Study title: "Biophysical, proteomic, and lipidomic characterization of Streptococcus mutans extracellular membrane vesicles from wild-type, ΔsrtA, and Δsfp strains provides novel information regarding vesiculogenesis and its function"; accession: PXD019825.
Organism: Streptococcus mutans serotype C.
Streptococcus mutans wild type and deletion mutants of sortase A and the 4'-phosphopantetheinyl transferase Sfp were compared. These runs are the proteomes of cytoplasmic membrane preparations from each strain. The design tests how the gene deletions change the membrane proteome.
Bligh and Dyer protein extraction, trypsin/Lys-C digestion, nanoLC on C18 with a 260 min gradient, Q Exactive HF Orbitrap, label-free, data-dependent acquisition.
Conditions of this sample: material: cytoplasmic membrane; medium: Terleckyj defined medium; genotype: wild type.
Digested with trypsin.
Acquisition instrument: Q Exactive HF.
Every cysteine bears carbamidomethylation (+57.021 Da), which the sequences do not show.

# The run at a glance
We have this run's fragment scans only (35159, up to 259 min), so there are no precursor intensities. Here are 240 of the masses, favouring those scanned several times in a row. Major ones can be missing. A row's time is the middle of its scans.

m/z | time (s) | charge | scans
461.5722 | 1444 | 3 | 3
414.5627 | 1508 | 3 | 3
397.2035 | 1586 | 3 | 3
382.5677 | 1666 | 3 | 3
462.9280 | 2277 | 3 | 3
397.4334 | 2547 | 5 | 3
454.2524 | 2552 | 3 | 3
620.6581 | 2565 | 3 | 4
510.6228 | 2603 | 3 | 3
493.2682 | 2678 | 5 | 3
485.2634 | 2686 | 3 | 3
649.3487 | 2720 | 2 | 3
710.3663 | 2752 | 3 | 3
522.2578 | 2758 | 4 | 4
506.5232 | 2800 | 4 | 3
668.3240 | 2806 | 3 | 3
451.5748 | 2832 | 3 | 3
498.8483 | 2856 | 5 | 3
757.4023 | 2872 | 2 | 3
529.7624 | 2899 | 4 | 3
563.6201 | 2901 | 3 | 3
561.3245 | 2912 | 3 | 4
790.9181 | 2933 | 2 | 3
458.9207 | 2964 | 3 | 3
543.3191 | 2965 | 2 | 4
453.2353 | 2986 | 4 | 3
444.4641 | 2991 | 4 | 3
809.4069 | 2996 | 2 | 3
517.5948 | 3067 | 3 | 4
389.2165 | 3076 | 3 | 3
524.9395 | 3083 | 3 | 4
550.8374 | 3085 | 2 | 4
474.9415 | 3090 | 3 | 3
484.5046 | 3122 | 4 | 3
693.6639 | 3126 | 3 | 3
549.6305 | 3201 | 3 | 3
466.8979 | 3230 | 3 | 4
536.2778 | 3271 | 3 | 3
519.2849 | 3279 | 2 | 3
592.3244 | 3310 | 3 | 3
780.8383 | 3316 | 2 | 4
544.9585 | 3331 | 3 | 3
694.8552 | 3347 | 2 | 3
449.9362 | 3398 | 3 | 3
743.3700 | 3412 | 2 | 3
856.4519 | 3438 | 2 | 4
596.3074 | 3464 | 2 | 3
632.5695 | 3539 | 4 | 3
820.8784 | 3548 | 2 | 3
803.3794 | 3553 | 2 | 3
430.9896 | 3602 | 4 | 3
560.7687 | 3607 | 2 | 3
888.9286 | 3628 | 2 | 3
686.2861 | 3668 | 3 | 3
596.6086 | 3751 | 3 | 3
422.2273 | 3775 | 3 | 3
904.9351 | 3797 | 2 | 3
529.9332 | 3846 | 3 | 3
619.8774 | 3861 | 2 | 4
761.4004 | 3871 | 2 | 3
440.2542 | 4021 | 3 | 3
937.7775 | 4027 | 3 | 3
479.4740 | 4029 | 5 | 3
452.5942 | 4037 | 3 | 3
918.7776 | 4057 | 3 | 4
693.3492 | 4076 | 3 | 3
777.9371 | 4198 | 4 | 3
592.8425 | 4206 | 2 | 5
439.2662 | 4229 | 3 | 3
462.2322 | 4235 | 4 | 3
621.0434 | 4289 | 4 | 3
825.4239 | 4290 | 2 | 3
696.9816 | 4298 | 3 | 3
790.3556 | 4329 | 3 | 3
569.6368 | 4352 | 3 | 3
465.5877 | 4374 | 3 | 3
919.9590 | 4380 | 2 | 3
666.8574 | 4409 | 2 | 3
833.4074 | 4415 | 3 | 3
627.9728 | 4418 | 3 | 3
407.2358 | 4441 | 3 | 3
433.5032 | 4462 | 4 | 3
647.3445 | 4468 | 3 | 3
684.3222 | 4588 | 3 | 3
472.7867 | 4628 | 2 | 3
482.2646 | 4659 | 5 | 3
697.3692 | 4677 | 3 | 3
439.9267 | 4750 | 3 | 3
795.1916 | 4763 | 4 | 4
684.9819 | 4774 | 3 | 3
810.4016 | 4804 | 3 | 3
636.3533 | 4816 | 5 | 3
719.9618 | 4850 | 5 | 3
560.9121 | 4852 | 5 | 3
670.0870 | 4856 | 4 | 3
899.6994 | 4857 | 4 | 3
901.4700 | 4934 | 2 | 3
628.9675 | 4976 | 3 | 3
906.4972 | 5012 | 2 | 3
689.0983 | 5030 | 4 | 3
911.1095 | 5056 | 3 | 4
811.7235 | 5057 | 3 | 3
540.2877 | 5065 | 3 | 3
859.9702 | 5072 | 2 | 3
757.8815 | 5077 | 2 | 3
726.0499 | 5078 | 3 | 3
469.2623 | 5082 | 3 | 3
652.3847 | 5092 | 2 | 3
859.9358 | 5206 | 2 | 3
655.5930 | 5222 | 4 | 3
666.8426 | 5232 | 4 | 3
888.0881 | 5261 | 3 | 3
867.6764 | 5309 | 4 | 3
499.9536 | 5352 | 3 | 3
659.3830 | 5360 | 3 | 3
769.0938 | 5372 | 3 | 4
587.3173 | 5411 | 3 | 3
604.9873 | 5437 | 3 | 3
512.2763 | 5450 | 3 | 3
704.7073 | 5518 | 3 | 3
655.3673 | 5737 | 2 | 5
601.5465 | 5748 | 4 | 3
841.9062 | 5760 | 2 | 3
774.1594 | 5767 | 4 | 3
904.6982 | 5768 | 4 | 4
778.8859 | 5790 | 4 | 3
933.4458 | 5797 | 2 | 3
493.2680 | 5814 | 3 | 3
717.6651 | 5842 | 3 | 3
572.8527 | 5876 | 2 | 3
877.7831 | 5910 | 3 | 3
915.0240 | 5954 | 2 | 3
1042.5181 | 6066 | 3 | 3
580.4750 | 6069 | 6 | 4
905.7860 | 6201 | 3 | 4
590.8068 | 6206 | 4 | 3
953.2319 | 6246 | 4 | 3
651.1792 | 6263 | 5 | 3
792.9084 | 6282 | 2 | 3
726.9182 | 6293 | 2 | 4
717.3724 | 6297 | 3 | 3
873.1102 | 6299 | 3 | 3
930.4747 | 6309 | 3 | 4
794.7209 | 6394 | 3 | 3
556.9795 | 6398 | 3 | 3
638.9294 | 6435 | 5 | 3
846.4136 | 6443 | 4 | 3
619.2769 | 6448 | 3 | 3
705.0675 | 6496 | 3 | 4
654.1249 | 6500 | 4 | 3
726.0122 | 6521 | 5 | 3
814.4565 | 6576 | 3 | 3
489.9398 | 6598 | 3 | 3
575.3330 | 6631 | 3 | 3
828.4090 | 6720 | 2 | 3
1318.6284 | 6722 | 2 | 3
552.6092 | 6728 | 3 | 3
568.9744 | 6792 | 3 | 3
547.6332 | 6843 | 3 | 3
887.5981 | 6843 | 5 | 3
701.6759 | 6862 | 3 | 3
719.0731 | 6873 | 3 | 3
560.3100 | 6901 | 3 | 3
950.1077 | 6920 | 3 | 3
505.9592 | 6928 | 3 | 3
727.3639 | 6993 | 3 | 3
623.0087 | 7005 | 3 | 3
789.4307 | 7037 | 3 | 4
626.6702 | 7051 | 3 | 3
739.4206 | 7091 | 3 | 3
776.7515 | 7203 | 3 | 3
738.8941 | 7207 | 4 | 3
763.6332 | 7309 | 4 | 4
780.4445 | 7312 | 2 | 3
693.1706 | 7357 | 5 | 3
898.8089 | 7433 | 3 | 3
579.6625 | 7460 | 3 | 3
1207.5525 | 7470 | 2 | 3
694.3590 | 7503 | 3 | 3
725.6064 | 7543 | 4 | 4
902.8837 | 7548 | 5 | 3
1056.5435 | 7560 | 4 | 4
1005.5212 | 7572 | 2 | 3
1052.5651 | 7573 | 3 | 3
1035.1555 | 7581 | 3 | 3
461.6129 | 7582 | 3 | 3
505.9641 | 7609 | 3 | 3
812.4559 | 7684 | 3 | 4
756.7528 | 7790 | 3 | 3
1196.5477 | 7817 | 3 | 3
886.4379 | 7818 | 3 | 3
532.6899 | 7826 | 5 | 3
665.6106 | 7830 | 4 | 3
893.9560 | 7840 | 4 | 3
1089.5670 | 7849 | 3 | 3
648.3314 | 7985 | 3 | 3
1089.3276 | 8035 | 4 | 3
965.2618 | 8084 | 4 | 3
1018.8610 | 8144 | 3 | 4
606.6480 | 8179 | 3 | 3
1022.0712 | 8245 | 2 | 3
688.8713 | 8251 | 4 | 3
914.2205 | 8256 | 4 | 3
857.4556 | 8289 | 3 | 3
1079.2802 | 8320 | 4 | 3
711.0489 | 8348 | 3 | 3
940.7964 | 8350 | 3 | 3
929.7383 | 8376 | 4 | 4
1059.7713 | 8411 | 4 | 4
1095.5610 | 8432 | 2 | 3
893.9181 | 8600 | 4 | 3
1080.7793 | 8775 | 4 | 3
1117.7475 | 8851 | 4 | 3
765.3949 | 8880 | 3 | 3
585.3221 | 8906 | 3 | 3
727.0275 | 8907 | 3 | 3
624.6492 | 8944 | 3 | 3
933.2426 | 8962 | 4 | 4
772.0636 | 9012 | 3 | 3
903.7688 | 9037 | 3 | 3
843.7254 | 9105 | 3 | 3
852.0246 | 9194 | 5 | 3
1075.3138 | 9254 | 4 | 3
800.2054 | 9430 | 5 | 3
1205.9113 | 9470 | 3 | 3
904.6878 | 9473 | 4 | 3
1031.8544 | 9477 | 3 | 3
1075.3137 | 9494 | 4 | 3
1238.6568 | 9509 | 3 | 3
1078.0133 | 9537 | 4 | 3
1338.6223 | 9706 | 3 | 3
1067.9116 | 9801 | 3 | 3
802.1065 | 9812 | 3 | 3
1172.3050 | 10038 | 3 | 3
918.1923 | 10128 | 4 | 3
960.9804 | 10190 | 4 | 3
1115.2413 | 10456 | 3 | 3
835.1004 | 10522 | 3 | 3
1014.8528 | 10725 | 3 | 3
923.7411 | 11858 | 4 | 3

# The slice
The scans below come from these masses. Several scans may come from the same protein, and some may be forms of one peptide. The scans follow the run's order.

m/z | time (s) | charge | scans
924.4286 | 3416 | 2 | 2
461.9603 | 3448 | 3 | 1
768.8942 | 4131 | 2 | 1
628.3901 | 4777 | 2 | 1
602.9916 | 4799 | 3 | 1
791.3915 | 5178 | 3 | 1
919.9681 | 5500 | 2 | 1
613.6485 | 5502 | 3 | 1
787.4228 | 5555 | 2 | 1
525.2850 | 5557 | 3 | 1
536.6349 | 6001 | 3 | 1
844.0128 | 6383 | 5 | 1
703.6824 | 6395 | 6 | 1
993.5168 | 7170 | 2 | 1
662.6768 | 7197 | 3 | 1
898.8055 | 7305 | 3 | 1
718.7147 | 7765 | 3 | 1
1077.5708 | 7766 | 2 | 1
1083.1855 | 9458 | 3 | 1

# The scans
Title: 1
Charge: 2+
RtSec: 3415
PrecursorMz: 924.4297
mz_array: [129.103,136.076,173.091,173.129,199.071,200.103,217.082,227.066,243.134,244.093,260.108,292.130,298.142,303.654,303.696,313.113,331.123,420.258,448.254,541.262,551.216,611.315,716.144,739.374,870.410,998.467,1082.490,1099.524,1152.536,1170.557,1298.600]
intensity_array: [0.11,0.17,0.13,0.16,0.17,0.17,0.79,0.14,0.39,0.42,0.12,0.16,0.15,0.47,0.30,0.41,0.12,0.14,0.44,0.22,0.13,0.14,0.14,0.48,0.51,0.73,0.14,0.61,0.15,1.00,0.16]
Ranking:
- KGVYYQMQTAQDSLES [99%]
Protein: ABC transporter ATP-binding protein (IGS65_002855, A0AAX1K3S8)
Peak identities: 136.08 (immonium Y); 173.09 (int(TA)); 200.10 (int(AQ)); 217.08 (y2-18); 243.13 (int(LE)); 244.09 (int(QD)); 292.13 (int(YQ)); 313.11 (int(QDS-18)); 331.12 (int(QDS)); 420.26 (a4); 448.25 (b4); 541.26 (b9-18^2); 611.32 (b5); 739.37 (b6); 870.41 (b7); 998.47 (b8); 1082.49 (b9-17); 1099.52 (b9); 1152.54 (b10-18); 1170.56 (b10); 1298.60 (b11)

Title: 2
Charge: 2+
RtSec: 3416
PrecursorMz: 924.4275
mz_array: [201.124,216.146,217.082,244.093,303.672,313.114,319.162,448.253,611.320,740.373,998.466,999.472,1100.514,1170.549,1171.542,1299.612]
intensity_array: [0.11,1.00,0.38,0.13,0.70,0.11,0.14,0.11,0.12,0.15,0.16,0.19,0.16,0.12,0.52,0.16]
The same precursor as scan 1 and at about the same time. Recurring here: scan 1's b4, b5, b8 and b10.
Ranking:
- KGVYYQMQTAQDSLES [90%]
Protein: ABC transporter ATP-binding protein (IGS65_002855, A0AAX1K3S8)
Peak identities: 217.08 (y2-18); 448.25 (b4); 611.32 (b5); 998.47 (b8); 999.47 (b8 13C); 1170.55 (b10)

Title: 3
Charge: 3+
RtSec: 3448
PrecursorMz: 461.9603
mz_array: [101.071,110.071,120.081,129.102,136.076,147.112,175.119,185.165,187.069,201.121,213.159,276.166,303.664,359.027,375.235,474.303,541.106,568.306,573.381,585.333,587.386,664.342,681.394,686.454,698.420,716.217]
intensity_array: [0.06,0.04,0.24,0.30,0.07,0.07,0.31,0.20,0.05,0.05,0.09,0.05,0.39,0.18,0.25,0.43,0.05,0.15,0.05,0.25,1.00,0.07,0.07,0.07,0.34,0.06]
Ranking:
- KQLTNLVLVVTR [99%]
Protein: Xaa-Pro dipeptidase (SMU_497c, Q8DVJ1)
Peak identities: 101.07 (immonium Q); 120.08 (b2-18^2); 175.12 (y1); 185.17 (int(LV-28)); 201.12 (int(VT)); 213.16 (int(LV)); 276.17 (y2); 375.24 (y3); 474.30 (y4); 568.31 (b5-17); 585.33 (b5); 587.39 (y5); 681.39 (b6-17); 686.45 (y6); 698.42 (b6)

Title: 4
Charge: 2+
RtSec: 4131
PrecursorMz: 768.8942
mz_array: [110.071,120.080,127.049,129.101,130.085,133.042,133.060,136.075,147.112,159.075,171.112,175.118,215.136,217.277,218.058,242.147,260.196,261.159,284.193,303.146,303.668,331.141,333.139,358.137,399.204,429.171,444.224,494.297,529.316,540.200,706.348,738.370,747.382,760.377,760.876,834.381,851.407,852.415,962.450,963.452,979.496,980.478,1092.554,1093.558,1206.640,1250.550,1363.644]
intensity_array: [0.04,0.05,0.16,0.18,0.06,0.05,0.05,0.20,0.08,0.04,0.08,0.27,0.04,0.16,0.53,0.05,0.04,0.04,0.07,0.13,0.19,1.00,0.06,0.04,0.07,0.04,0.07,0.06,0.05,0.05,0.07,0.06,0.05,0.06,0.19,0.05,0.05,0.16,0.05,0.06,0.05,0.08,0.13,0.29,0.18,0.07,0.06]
Ranking:
- CGLLLQNQDAYLK selected as M+1 [90%]
Protein: DNA repair protein RadA (radA, A0AAX1K1T7)
Peak identities: 129.10 (y1-18); 130.09 (y1-17); 133.04 (a1); 136.08 (immonium Y); 147.11 (y1); 171.11 (int(GL)); 218.06 (b2); 242.15 (int(LQ)); 260.20 (y2); 284.19 (int(GLL)); 303.15 (a3); 331.14 (b3); 429.17 (int(NQDA)); 444.22 (b4); 494.30 (y4); 962.45 (y8-17); 963.45 (y8-17 13C); 1092.55 (y9); 1093.56 (y9 13C)

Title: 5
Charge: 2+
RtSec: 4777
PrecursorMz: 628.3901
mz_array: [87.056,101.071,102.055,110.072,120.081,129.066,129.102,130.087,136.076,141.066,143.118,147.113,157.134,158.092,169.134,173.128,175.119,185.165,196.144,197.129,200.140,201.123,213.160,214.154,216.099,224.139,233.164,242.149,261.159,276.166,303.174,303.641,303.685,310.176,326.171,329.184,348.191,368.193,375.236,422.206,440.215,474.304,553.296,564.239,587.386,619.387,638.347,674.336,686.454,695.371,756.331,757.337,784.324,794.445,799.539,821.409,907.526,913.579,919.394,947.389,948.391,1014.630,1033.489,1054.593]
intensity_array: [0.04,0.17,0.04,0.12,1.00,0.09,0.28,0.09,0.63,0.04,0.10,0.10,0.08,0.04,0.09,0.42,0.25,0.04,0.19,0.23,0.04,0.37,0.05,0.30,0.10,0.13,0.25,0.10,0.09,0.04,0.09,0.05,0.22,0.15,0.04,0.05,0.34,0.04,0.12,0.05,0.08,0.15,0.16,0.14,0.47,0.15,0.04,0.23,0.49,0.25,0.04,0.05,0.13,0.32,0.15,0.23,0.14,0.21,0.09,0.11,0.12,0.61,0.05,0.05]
Compared with scan 3, this peptide measures about 128.09 Da lighter. Shared peaks include that scan's y1, y2, y3, y4, y5 and y6.
Ranking:
- QLTNLVLVVTR [99%]
Protein: Xaa-Pro dipeptidase (SMU_497c, Q8DVJ1)
Peak identities: 87.06 (immonium N); 101.07 (a1); 158.09 (y1-17); 175.12 (y1); 214.15 (a2); 224.14 (b2-18); 242.15 (b2); 276.17 (y2); 326.17 (b3-17); 329.18 (int(LTN)); 375.24 (y3); 440.22 (b4-17); 474.30 (y4); 553.30 (b5-17); 587.39 (y5); 619.39 (precursor-18^2); 686.45 (y6); 799.54 (y7); 913.58 (y8); 1014.63 (y9)
Further peaks fit a co-eluting peptide: SLFIVGGASIYK (2+), giving 147.11 (y1); 201.12 (b2); 310.18 (y2); 348.19 (b3); 638.35 (y6); 695.37 (y7); 794.45 (y8); 907.53 (y9); 1054.59 (y10)

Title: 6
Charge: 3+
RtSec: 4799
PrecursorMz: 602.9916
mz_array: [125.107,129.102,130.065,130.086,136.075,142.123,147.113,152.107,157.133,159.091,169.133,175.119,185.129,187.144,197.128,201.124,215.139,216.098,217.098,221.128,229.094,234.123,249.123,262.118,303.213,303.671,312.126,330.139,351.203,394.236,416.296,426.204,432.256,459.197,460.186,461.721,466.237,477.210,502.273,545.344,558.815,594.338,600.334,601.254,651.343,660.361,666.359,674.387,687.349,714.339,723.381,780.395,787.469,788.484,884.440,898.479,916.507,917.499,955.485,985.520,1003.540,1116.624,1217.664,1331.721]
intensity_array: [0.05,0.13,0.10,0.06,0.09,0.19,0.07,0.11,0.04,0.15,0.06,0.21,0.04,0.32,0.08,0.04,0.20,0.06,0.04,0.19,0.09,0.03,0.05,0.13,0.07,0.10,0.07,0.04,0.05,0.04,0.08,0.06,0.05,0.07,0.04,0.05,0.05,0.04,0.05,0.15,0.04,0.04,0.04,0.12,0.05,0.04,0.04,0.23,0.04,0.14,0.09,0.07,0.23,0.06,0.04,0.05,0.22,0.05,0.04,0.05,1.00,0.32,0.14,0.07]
Ranking:
- LTFNNTISELEEIKR [99%]
Protein: DUF4071 domain-containing protein (SMU_606, Q8DV93)
Peak identities: 175.12 (y1); 187.14 (a2); 197.13 (b2-18); 201.12 (int(IS)); 215.14 (b2); 216.10 (int(NT)); 221.13 (int(TF-28)); 229.09 (int(NN)); 234.12 (int(FN-28)); 249.12 (int(TF)); 262.12 (int(FN)); 303.21 (y2); 330.14 (int(NNT)); 394.24 (y6^2); 416.30 (y3); 477.21 (int(TFNN)); 502.27 (y8^2); 545.34 (y4); 558.82 (y9^2); 600.33 (y10-18^2); 666.36 (y11^2); 674.39 (y5); 723.38 (y12^2); 787.47 (y6); 916.51 (y7); 985.52 (y8-18); 1003.54 (y8); 1116.62 (y9); 1217.66 (y10); 1331.72 (y11)

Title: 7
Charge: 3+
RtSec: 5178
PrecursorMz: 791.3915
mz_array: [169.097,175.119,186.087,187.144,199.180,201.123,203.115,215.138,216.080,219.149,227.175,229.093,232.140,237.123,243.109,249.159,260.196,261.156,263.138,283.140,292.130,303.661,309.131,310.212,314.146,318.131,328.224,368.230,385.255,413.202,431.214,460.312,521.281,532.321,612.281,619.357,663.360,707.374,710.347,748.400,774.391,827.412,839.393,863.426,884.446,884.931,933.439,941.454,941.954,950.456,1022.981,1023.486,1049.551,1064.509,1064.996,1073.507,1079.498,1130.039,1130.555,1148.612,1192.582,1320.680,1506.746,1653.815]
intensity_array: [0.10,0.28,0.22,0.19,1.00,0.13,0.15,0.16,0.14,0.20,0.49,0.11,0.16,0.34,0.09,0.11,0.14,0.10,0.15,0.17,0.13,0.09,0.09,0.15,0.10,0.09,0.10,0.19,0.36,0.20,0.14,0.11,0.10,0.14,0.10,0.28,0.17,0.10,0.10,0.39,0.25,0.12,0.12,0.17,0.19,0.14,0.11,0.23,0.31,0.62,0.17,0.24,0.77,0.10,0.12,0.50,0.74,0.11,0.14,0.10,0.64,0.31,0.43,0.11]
Ranking:
- ILTYNNFGEKLESDESFPIR [90%]
Protein: DUF4071 domain-containing protein (SMU_606, Q8DV93)
Peak identities: 175.12 (y1); 187.14 (int(LT-28)); 199.18 (a2); 215.14 (int(LT)); 227.18 (b2); 229.09 (int(NN)); 310.21 (b3-18); 328.22 (b3); 368.23 (y3-17); 385.26 (y3); 532.32 (y4); 619.36 (y5); 748.40 (y6); 827.41 (y14^2); 863.43 (y7); 933.44 (y8-17); 941.45 (y16^2); 941.95 (y16^2 13C); 950.46 (y8); 1022.98 (y17^2); 1023.49 (y17^2 13C); 1064.51 (y18-18^2); 1065.00 (y18-17^2); 1073.51 (y18^2); 1079.50 (y9); 1130.04 (y19^2); 1192.58 (y10); 1320.68 (y11); 1506.75 (y13); 1653.82 (y14)
Further peaks fit a co-eluting peptide: AGGQYQVVIGNHVPDVYDTVLK (3+), giving 186.09 (b3); 260.20 (y2); 314.15 (b4); 460.31 (y4); 1049.55 (y9); 1148.61 (y10)

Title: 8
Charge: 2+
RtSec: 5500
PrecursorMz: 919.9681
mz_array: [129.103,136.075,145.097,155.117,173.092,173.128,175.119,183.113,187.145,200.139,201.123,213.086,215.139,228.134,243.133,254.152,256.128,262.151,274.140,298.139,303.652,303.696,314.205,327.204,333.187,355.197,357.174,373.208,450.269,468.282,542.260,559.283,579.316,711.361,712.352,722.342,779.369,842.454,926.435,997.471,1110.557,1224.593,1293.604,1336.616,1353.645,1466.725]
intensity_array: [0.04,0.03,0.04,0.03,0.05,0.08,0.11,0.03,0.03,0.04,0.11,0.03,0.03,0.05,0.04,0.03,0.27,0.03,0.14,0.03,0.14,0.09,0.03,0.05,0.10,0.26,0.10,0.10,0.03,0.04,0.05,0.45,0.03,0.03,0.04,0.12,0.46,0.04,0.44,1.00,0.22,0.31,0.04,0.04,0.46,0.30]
Ranking:
- TATVLENIAFGYPEASR [99%]
Protein: ABC transporter ATP-binding protein (IGS65_002855, A0AAX1K3S8)
Peak identities: 136.08 (immonium Y); 145.10 (a2); 173.09 (b2); 173.13 (int(TV-28)); 175.12 (y1); 183.11 (int(TV-18)); 200.14 (int(NI-28)); 201.12 (int(TV)); 215.14 (int(LE-28)); 228.13 (int(NI)); 243.13 (int(LE)); 256.13 (b3-18); 262.15 (y2); 274.14 (b3); 298.14 (int(PEA)); 314.21 (int(TVL)); 333.19 (y3); 355.20 (b4-18); 357.17 (int(LEN)); 373.21 (b4); 468.28 (b5-18); 542.26 (y5-17); 559.28 (y5); 711.36 (b7-18); 712.35 (b7-17); 722.34 (y6); 779.37 (y7); 842.45 (b8); 926.44 (y8); 997.47 (y9); 1110.56 (y10); 1224.59 (y11); 1336.62 (y12-17); 1353.65 (y12); 1466.73 (y13)

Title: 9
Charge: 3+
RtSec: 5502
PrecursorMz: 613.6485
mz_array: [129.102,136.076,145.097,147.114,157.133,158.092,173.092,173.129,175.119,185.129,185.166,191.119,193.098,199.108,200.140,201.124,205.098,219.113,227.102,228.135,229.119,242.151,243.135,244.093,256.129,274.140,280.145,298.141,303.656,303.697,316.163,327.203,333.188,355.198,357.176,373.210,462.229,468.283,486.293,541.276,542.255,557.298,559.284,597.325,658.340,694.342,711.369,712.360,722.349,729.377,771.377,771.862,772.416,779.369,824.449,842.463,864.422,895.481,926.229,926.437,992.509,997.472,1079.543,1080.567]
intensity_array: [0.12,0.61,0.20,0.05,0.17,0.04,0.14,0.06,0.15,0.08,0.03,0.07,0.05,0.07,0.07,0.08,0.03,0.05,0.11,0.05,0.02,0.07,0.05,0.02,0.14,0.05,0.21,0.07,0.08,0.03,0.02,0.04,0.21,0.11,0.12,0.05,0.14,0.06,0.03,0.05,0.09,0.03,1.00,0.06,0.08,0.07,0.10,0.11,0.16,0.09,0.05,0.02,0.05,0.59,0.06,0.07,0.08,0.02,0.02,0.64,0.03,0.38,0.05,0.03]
Same neutral mass as scan 8, at another charge and at about the same time. Recurring here: that scan's b8, y1, y3, y5, y6, y7, y8 and y9.
Ranking:
- TATVLENIAFGYPEASR [99%]
Protein: ABC transporter ATP-binding protein (IGS65_002855, A0AAX1K3S8)
Peak identities: 136.08 (immonium Y); 145.10 (a2); 157.13 (int(IA-28)); 158.09 (y1-17); 173.09 (b2); 173.13 (int(TV-28)); 175.12 (y1); 185.13 (int(IA)); 191.12 (int(AF-28)); 199.11 (int(PE-28)); 200.14 (int(NI-28)); 201.12 (int(TV)); 205.10 (int(FG)); 219.11 (int(AF)); 227.10 (int(PE)); 228.14 (int(NI)); 243.14 (int(LE)); 244.09 (int(EN)); 256.13 (b3-18); 274.14 (b3); 280.15 (y5^2); 298.14 (int(PEA)); 316.16 (y3-17); 333.19 (y3); 355.20 (b4-18); 357.18 (int(LEN)); 373.21 (b4); 462.23 (y4); 468.28 (b5-18); 486.29 (b5); 541.28 (y5-18); 542.26 (y5-17); 559.28 (y5); 597.33 (b6-18); 711.37 (b7-18); 722.35 (y6); 729.38 (b7); 779.37 (y7); 824.45 (b8-18); 842.46 (b8); 895.48 (b9-18); 926.44 (y8); 997.47 (y9)

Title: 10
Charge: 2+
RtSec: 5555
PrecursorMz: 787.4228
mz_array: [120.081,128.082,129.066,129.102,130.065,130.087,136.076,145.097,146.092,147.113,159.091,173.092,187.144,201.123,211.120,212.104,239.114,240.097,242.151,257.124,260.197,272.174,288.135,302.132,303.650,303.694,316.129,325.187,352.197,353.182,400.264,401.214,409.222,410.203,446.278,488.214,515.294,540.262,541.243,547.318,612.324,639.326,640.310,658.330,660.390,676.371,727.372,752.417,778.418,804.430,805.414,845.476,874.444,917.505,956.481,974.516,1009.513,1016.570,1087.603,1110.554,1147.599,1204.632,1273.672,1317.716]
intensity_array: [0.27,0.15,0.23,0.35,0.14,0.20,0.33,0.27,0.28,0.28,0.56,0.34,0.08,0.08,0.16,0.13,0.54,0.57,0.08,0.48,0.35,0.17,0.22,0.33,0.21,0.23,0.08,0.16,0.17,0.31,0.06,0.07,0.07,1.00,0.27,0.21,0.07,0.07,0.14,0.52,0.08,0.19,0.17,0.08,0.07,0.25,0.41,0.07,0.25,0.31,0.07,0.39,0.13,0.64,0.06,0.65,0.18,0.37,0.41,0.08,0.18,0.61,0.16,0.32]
Ranking:
- QQIGMVLQETWLK [99%]
Protein: ABC transporter ATP-binding protein (IGS65_002855, A0AAX1K3S8)
Peak identities: 129.10 (y1-18); 130.09 (y1-17); 147.11 (y1); 159.09 (immonium W); 239.11 (b2-18); 240.10 (b2-17); 242.15 (int(QI)); 257.12 (b2); 260.20 (y2); 288.14 (int(TW)); 352.20 (b3-18); 353.18 (b3-17); 401.21 (int(TWL)); 409.22 (b4-18); 410.20 (b4-17); 446.28 (y3); 540.26 (b5-18); 541.24 (b5-17); 547.32 (y4); 639.33 (b6-18); 640.31 (b6-17); 676.37 (y5); 752.42 (b7-18); 778.42 (precursor-18^2); 804.43 (y6); 917.51 (y7); 1009.51 (b9-18); 1016.57 (y8); 1110.55 (b10-18); 1147.60 (y9); 1204.63 (y10); 1317.72 (y11)
Further peaks fit a co-eluting peptide: VRLQDDFYNAVNGQWEEAAVIPDDKPR (4+), giving 400.26 (y3); 515.29 (y4); 727.37 (b6); 874.44 (b7)

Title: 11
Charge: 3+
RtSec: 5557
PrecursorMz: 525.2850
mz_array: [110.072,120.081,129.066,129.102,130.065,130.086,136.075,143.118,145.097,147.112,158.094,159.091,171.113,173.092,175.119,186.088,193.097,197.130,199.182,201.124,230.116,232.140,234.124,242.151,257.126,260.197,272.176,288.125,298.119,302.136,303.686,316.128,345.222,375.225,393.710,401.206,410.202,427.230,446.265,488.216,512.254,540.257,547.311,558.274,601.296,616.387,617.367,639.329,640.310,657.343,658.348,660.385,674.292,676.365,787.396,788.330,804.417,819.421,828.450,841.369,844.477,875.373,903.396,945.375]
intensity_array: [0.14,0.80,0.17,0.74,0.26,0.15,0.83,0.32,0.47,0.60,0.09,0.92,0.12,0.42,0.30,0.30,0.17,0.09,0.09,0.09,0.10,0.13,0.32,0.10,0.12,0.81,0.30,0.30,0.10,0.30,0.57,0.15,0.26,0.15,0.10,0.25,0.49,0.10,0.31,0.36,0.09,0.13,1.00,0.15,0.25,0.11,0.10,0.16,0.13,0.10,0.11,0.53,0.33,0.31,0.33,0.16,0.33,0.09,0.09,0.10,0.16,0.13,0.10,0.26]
The same neutral mass as scan 10, in a different charge state and at about the same time. The peaks in common include scan 10's b2, y1, y2, y5 and y6.
Ranking:
- QQIGMVLQETWLK [99%]
Protein: ABC transporter ATP-binding protein (IGS65_002855, A0AAX1K3S8)
Peak identities: 129.10 (y1-18); 130.09 (y1-17); 147.11 (y1); 159.09 (immonium W); 257.13 (b2); 260.20 (y2); 393.71 (y6-18^2); 410.20 (b4-17); 427.23 (b4); 540.26 (b5-18); 558.27 (b5); 639.33 (b6-18); 640.31 (b6-17); 657.34 (b6); 658.35 (y5-18); 676.37 (y5); 787.40 (y6-17); 804.42 (y6)
Further peaks fit a co-eluting peptide: TAEWIEGQITADLK (3+), giving 173.09 (b2); 302.14 (b3); 375.23 (y3); 488.22 (b4); 547.31 (y5); 601.30 (b5)

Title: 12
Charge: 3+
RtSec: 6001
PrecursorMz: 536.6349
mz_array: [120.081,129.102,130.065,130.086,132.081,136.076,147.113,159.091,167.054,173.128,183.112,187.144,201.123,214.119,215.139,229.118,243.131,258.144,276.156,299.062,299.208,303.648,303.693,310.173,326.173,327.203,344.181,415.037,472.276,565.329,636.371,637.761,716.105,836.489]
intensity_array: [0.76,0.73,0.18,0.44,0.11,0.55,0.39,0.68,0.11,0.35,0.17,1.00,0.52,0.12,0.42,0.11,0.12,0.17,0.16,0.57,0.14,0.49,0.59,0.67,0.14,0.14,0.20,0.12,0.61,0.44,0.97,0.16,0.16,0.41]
Ranking:
- TLEVESLSIAAAIYK [99%]
Protein: DUF4071 domain-containing protein (SMU_606, Q8DV93)
Peak identities: 129.10 (y1-18); 130.09 (y1-17); 136.08 (immonium Y); 147.11 (y1); 173.13 (int(SL-28)); 183.11 (int(SL-18)); 187.14 (a2); 201.12 (int(SL)); 214.12 (int(AAA)); 215.14 (b2); 229.12 (int(EV)); 243.13 (int(LE)); 310.17 (y2); 326.17 (b3-18); 327.20 (int(IAAA)); 344.18 (b3); 565.33 (y5); 636.37 (y6); 836.49 (y8)

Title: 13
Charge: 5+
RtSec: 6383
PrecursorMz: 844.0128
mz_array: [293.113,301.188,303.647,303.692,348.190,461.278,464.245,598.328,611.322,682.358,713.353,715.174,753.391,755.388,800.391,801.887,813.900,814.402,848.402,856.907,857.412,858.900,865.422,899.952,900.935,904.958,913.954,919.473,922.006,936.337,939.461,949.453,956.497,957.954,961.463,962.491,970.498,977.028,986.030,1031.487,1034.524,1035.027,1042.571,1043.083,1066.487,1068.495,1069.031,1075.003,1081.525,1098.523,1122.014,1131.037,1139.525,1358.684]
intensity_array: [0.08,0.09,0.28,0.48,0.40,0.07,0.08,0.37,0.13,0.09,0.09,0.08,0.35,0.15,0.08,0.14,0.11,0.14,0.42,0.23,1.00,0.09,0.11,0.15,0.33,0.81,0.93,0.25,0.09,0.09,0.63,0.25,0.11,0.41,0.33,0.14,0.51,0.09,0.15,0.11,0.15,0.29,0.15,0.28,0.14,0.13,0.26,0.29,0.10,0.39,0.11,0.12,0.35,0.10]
Ranking:
- GAFTQHIEESLRQESLIQSFNAQDQFIHTFDHLNSK [90%]
Protein: ABC transporter ATP-binding protein (IGS65_002855, A0AAX1K3S8)
Peak identities: 348.19 (y3); 461.28 (y4); 598.33 (y5); 713.35 (y6); 755.39 (b7); 813.90 (b14^2); 814.40 (b14^2 13C); 848.40 (b15-18^2); 856.91 (y14-17^2); 857.41 (b15^2); 865.42 (y14^2); 900.94 (y15^2); 904.96 (b16-18^2); 913.95 (b16^2); 949.45 (y16-17^2); 957.95 (y16^2); 961.46 (y8); 970.50 (b17^2); 1031.49 (y17^2); 1034.52 (b18^2); 1035.03 (b18^2 13C); 1066.49 (y18-17^2); 1069.03 (b19-18^2); 1075.00 (y18^2); 1081.53 (y9-17); 1098.52 (y9); 1358.68 (y11)
Further peaks fit a co-eluting peptide: AAM(ox)DDMGLDYYEAEGEAAFYGPK (3+), giving 301.19 (y3); 682.36 (y6); 753.39 (y7); 936.34 (b9); 939.46 (y9); 1068.50 (y10)

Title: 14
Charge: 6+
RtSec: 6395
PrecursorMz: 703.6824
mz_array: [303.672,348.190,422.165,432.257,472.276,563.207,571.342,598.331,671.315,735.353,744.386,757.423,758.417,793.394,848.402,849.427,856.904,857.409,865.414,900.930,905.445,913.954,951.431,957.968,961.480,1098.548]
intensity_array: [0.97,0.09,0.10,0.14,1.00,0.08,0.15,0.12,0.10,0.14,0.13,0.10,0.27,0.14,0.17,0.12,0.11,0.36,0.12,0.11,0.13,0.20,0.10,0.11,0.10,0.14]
Ranking:
- GAFTQHIEESLRQESLIQSFNAQDQFIHTFDHLNSK selected as M+1 [85%]
- something unlisted [15%]
Protein: ABC transporter ATP-binding protein (IGS65_002855, A0AAX1K3S8)
Peak identities: 348.19 (y3); 598.33 (y5); 735.35 (y12-17^2); 848.40 (b15-18^2); 856.90 (y14-17^2); 857.41 (b15^2); 865.41 (y14^2); 900.93 (y15^2); 905.45 (b16-17^2); 913.95 (b16^2); 957.97 (y16^2); 961.48 (y8); 1098.55 (y9)

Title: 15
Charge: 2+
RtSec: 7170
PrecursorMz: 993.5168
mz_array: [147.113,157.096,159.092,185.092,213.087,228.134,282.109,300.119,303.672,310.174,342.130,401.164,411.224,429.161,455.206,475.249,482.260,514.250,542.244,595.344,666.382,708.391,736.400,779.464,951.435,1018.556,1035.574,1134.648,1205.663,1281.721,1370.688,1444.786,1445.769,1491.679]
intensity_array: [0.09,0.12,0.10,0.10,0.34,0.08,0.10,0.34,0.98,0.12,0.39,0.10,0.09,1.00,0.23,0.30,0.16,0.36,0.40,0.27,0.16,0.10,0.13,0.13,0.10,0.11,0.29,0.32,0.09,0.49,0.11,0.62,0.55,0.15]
Ranking:
- SPDEIYFVQQLALATYK [99%]
Protein: DUF4071 domain-containing protein (SMU_606, Q8DV93)
Peak identities: 147.11 (y1); 157.10 (a2); 185.09 (b2); 213.09 (int(PD)); 228.13 (int(VQ)); 282.11 (b3-18); 300.12 (b3); 310.17 (y2); 342.13 (int(PDE)); 401.16 (a4); 411.22 (y3); 429.16 (b4); 482.26 (y4); 514.25 (a5); 542.24 (b5); 595.34 (y5); 666.38 (y6); 779.46 (y7); 1018.56 (y9-17); 1035.57 (y9); 1134.65 (y10); 1281.72 (y11); 1444.79 (y12)

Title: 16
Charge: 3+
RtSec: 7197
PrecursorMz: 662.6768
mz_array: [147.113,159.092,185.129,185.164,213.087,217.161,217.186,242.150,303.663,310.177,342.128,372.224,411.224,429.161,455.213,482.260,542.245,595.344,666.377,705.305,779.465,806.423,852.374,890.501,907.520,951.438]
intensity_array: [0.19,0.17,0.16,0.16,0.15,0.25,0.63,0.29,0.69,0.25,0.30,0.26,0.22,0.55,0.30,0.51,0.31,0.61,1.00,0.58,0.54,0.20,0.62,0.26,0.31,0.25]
Same neutral mass as scan 15, in a different charge state and at about the same time. Shared peaks include that scan's b5, y1, y2, y3, y4, y5, y6 and y7.
Ranking:
- SPDEIYFVQQLALATYK [99%]
Protein: DUF4071 domain-containing protein (SMU_606, Q8DV93)
Peak identities: 147.11 (y1); 185.13 (int(LA)); 213.09 (int(PD)); 242.15 (int(QL)); 310.18 (y2); 342.13 (int(PDE)); 411.22 (y3); 429.16 (b4); 455.21 (int(PDEI)); 482.26 (y4); 542.25 (b5); 595.34 (y5); 666.38 (y6); 705.31 (b6); 779.47 (y7); 852.37 (b7); 890.50 (y8-17); 907.52 (y8); 951.44 (b8)

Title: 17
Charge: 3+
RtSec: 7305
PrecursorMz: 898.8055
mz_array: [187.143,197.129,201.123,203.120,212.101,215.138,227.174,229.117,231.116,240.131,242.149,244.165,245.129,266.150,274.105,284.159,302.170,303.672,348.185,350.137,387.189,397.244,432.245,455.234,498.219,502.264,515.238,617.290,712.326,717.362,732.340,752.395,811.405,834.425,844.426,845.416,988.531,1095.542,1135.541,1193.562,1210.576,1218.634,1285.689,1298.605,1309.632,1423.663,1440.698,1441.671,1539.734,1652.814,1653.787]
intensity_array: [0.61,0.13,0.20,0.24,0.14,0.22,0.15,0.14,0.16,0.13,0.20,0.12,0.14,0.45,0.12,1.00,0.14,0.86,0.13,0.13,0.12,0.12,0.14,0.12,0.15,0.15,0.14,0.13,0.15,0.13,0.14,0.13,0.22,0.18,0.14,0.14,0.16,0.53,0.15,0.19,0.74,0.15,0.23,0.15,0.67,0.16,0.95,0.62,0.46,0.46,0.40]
Ranking:
- LSTIQSADLILVMVDGNIVEQGNHK [90%]
Protein: ABC transporter ATP-binding protein (IGS65_002855, A0AAX1K3S8)
Peak identities: 187.14 (int(TI-28)); 197.13 (int(TI-18)); 201.12 (b2); 203.12 (int(VM-28)); 215.14 (int(TI)); 227.17 (int(LI)); 229.12 (int(DL)); 231.12 (int(VM)); 242.15 (int(IQ)); 274.11 (int(SAD)); 284.16 (b3-18); 302.17 (b3); 397.24 (b4-18); 455.23 (y4); 712.33 (y6); 811.41 (y7); 988.53 (y18-18^2); 1095.54 (y10); 1193.56 (y11-17); 1210.58 (y11); 1309.63 (y12); 1423.66 (y13-17); 1440.70 (y13); 1539.73 (y14); 1652.81 (y15)

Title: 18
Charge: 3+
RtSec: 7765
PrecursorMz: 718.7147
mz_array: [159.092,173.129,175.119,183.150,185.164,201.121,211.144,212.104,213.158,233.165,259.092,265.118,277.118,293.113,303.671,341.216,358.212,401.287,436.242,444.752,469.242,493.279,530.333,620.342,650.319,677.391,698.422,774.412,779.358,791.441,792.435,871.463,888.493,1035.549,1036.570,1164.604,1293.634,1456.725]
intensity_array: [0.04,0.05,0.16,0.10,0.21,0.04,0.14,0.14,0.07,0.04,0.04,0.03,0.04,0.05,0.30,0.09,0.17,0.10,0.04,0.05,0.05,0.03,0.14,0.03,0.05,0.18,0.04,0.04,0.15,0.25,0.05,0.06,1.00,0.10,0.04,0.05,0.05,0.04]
Ranking:
- VIQPLFYEEFPNFELIR [99%]
Protein: DUF4071 domain-containing protein (SMU_606, Q8DV93)
Peak identities: 175.12 (y1); 183.15 (int(PL-28)); 185.16 (a2); 211.14 (int(PL)); 212.10 (int(PN)); 213.16 (b2); 259.09 (int(EE)); 265.12 (int(YE-28)); 277.12 (int(EF)); 293.11 (int(YE)); 341.22 (b3); 358.21 (int(PLF)); 401.29 (y3); 436.24 (y7-17^2); 444.75 (y7^2); 530.33 (y4); 650.32 (int(PLFYE)); 677.39 (y5); 698.42 (b6); 774.41 (y6-17); 779.36 (int(PLFYEE)); 791.44 (y6); 871.46 (y7-17); 888.49 (y7); 1035.55 (y8); 1164.60 (y9); 1293.63 (y10); 1456.73 (y11)

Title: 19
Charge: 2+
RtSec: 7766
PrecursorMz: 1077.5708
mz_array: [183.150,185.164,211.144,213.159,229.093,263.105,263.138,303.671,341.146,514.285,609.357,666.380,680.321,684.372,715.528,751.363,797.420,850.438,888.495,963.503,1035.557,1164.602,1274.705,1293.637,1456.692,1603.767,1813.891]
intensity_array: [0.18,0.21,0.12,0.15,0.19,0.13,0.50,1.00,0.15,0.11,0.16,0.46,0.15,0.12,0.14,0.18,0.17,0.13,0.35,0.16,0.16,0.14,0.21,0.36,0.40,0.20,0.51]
Same neutral mass as scan 18, at another charge and at about the same time. The peaks in common include that scan's b2, y7, y8, y9 and y10.
Ranking:
- VIQPLFYEEFPNFELIR [99%]
Protein: DUF4071 domain-containing protein (SMU_606, Q8DV93)
Peak identities: 185.16 (a2); 213.16 (b2); 888.50 (y7); 1035.56 (y8); 1164.60 (y9); 1293.64 (y10); 1456.69 (y11); 1603.77 (y12); 1813.89 (y14)

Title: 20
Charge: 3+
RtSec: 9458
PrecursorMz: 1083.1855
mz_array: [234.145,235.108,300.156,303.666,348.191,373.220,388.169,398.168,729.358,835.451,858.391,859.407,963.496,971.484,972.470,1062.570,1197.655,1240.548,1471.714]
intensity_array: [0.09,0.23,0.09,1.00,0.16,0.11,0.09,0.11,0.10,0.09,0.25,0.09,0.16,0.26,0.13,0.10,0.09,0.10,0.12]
Ranking:
- AYIVTNDYYPGENYINCLLLEAFNYSK [90%]
Protein: DUF4071 domain-containing protein (SMU_606, Q8DV93)
Peak identities: 234.15 (y2); 235.11 (b2); 348.19 (b3); 398.17 (int(PGEN)); 729.36 (y6); 858.39 (y7); 971.48 (y8); 1197.66 (y10); 1240.55 (b11-17); 1471.71 (y12)

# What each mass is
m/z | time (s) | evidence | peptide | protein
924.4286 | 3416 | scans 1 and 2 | KGVYYQMQTAQDSLES | ABC transporter ATP-binding protein (A0AAX1K3S8)
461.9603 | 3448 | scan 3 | KQLTNLVLVVTR | Xaa-Pro dipeptidase (Q8DVJ1)
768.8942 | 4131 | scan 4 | CGLLLQNQDAYLK selected as M+1 | radA
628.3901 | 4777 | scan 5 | QLTNLVLVVTR | Xaa-Pro dipeptidase (Q8DVJ1)
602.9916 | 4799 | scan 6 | LTFNNTISELEEIKR | DUF4071 domain-containing protein (Q8DV93)
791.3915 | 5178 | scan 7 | ILTYNNFGEKLESDESFPIR | DUF4071 domain-containing protein (Q8DV93)
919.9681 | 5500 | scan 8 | TATVLENIAFGYPEASR | ABC transporter ATP-binding protein (A0AAX1K3S8)
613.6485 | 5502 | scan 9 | TATVLENIAFGYPEASR | ABC transporter ATP-binding protein (A0AAX1K3S8)
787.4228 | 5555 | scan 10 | QQIGMVLQETWLK | ABC transporter ATP-binding protein (A0AAX1K3S8)
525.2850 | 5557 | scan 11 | QQIGMVLQETWLK | ABC transporter ATP-binding protein (A0AAX1K3S8)
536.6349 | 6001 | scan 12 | TLEVESLSIAAAIYK | DUF4071 domain-containing protein (Q8DV93)
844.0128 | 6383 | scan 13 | GAFTQHIEESLRQESLIQSFNAQDQFIHTFDHLNSK | ABC transporter ATP-binding protein (A0AAX1K3S8)
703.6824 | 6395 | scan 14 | GAFTQHIEESLRQESLIQSFNAQDQFIHTFDHLNSK selected as M+1 | ABC transporter ATP-binding protein (A0AAX1K3S8)
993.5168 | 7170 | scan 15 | SPDEIYFVQQLALATYK | DUF4071 domain-containing protein (Q8DV93)
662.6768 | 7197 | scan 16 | SPDEIYFVQQLALATYK | DUF4071 domain-containing protein (Q8DV93)
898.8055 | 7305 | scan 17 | LSTIQSADLILVMVDGNIVEQGNHK | ABC transporter ATP-binding protein (A0AAX1K3S8)
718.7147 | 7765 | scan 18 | VIQPLFYEEFPNFELIR | DUF4071 domain-containing protein (Q8DV93)
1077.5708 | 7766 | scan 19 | VIQPLFYEEFPNFELIR | DUF4071 domain-containing protein (Q8DV93)
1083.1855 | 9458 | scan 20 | AYIVTNDYYPGENYINCLLLEAFNYSK | DUF4071 domain-containing protein (Q8DV93)

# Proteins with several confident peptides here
- Scans 1, 2, 8, 9, 10, 11, 13, 14 and 17: 5 peptides of ABC transporter ATP-binding protein (IGS65_002855, A0AAX1K3S8). These scans cover residues 198-233, 415-444, 536-560 and 566-581 of its 581 residues.
- Scans 3 and 5: 2 peptides of Xaa-Pro dipeptidase (SMU_497c, Q8DVJ1). These scans cover residues 87-98 of its 209 residues.
- Scans 6, 7, 12, 15, 16, 18, 19 and 20: 6 peptides of DUF4071 domain-containing protein (SMU_606, Q8DV93). These scans cover residues 34-50, 120-139, 223-239, 264-278, 300-326 and 395-409 of its 415 residues.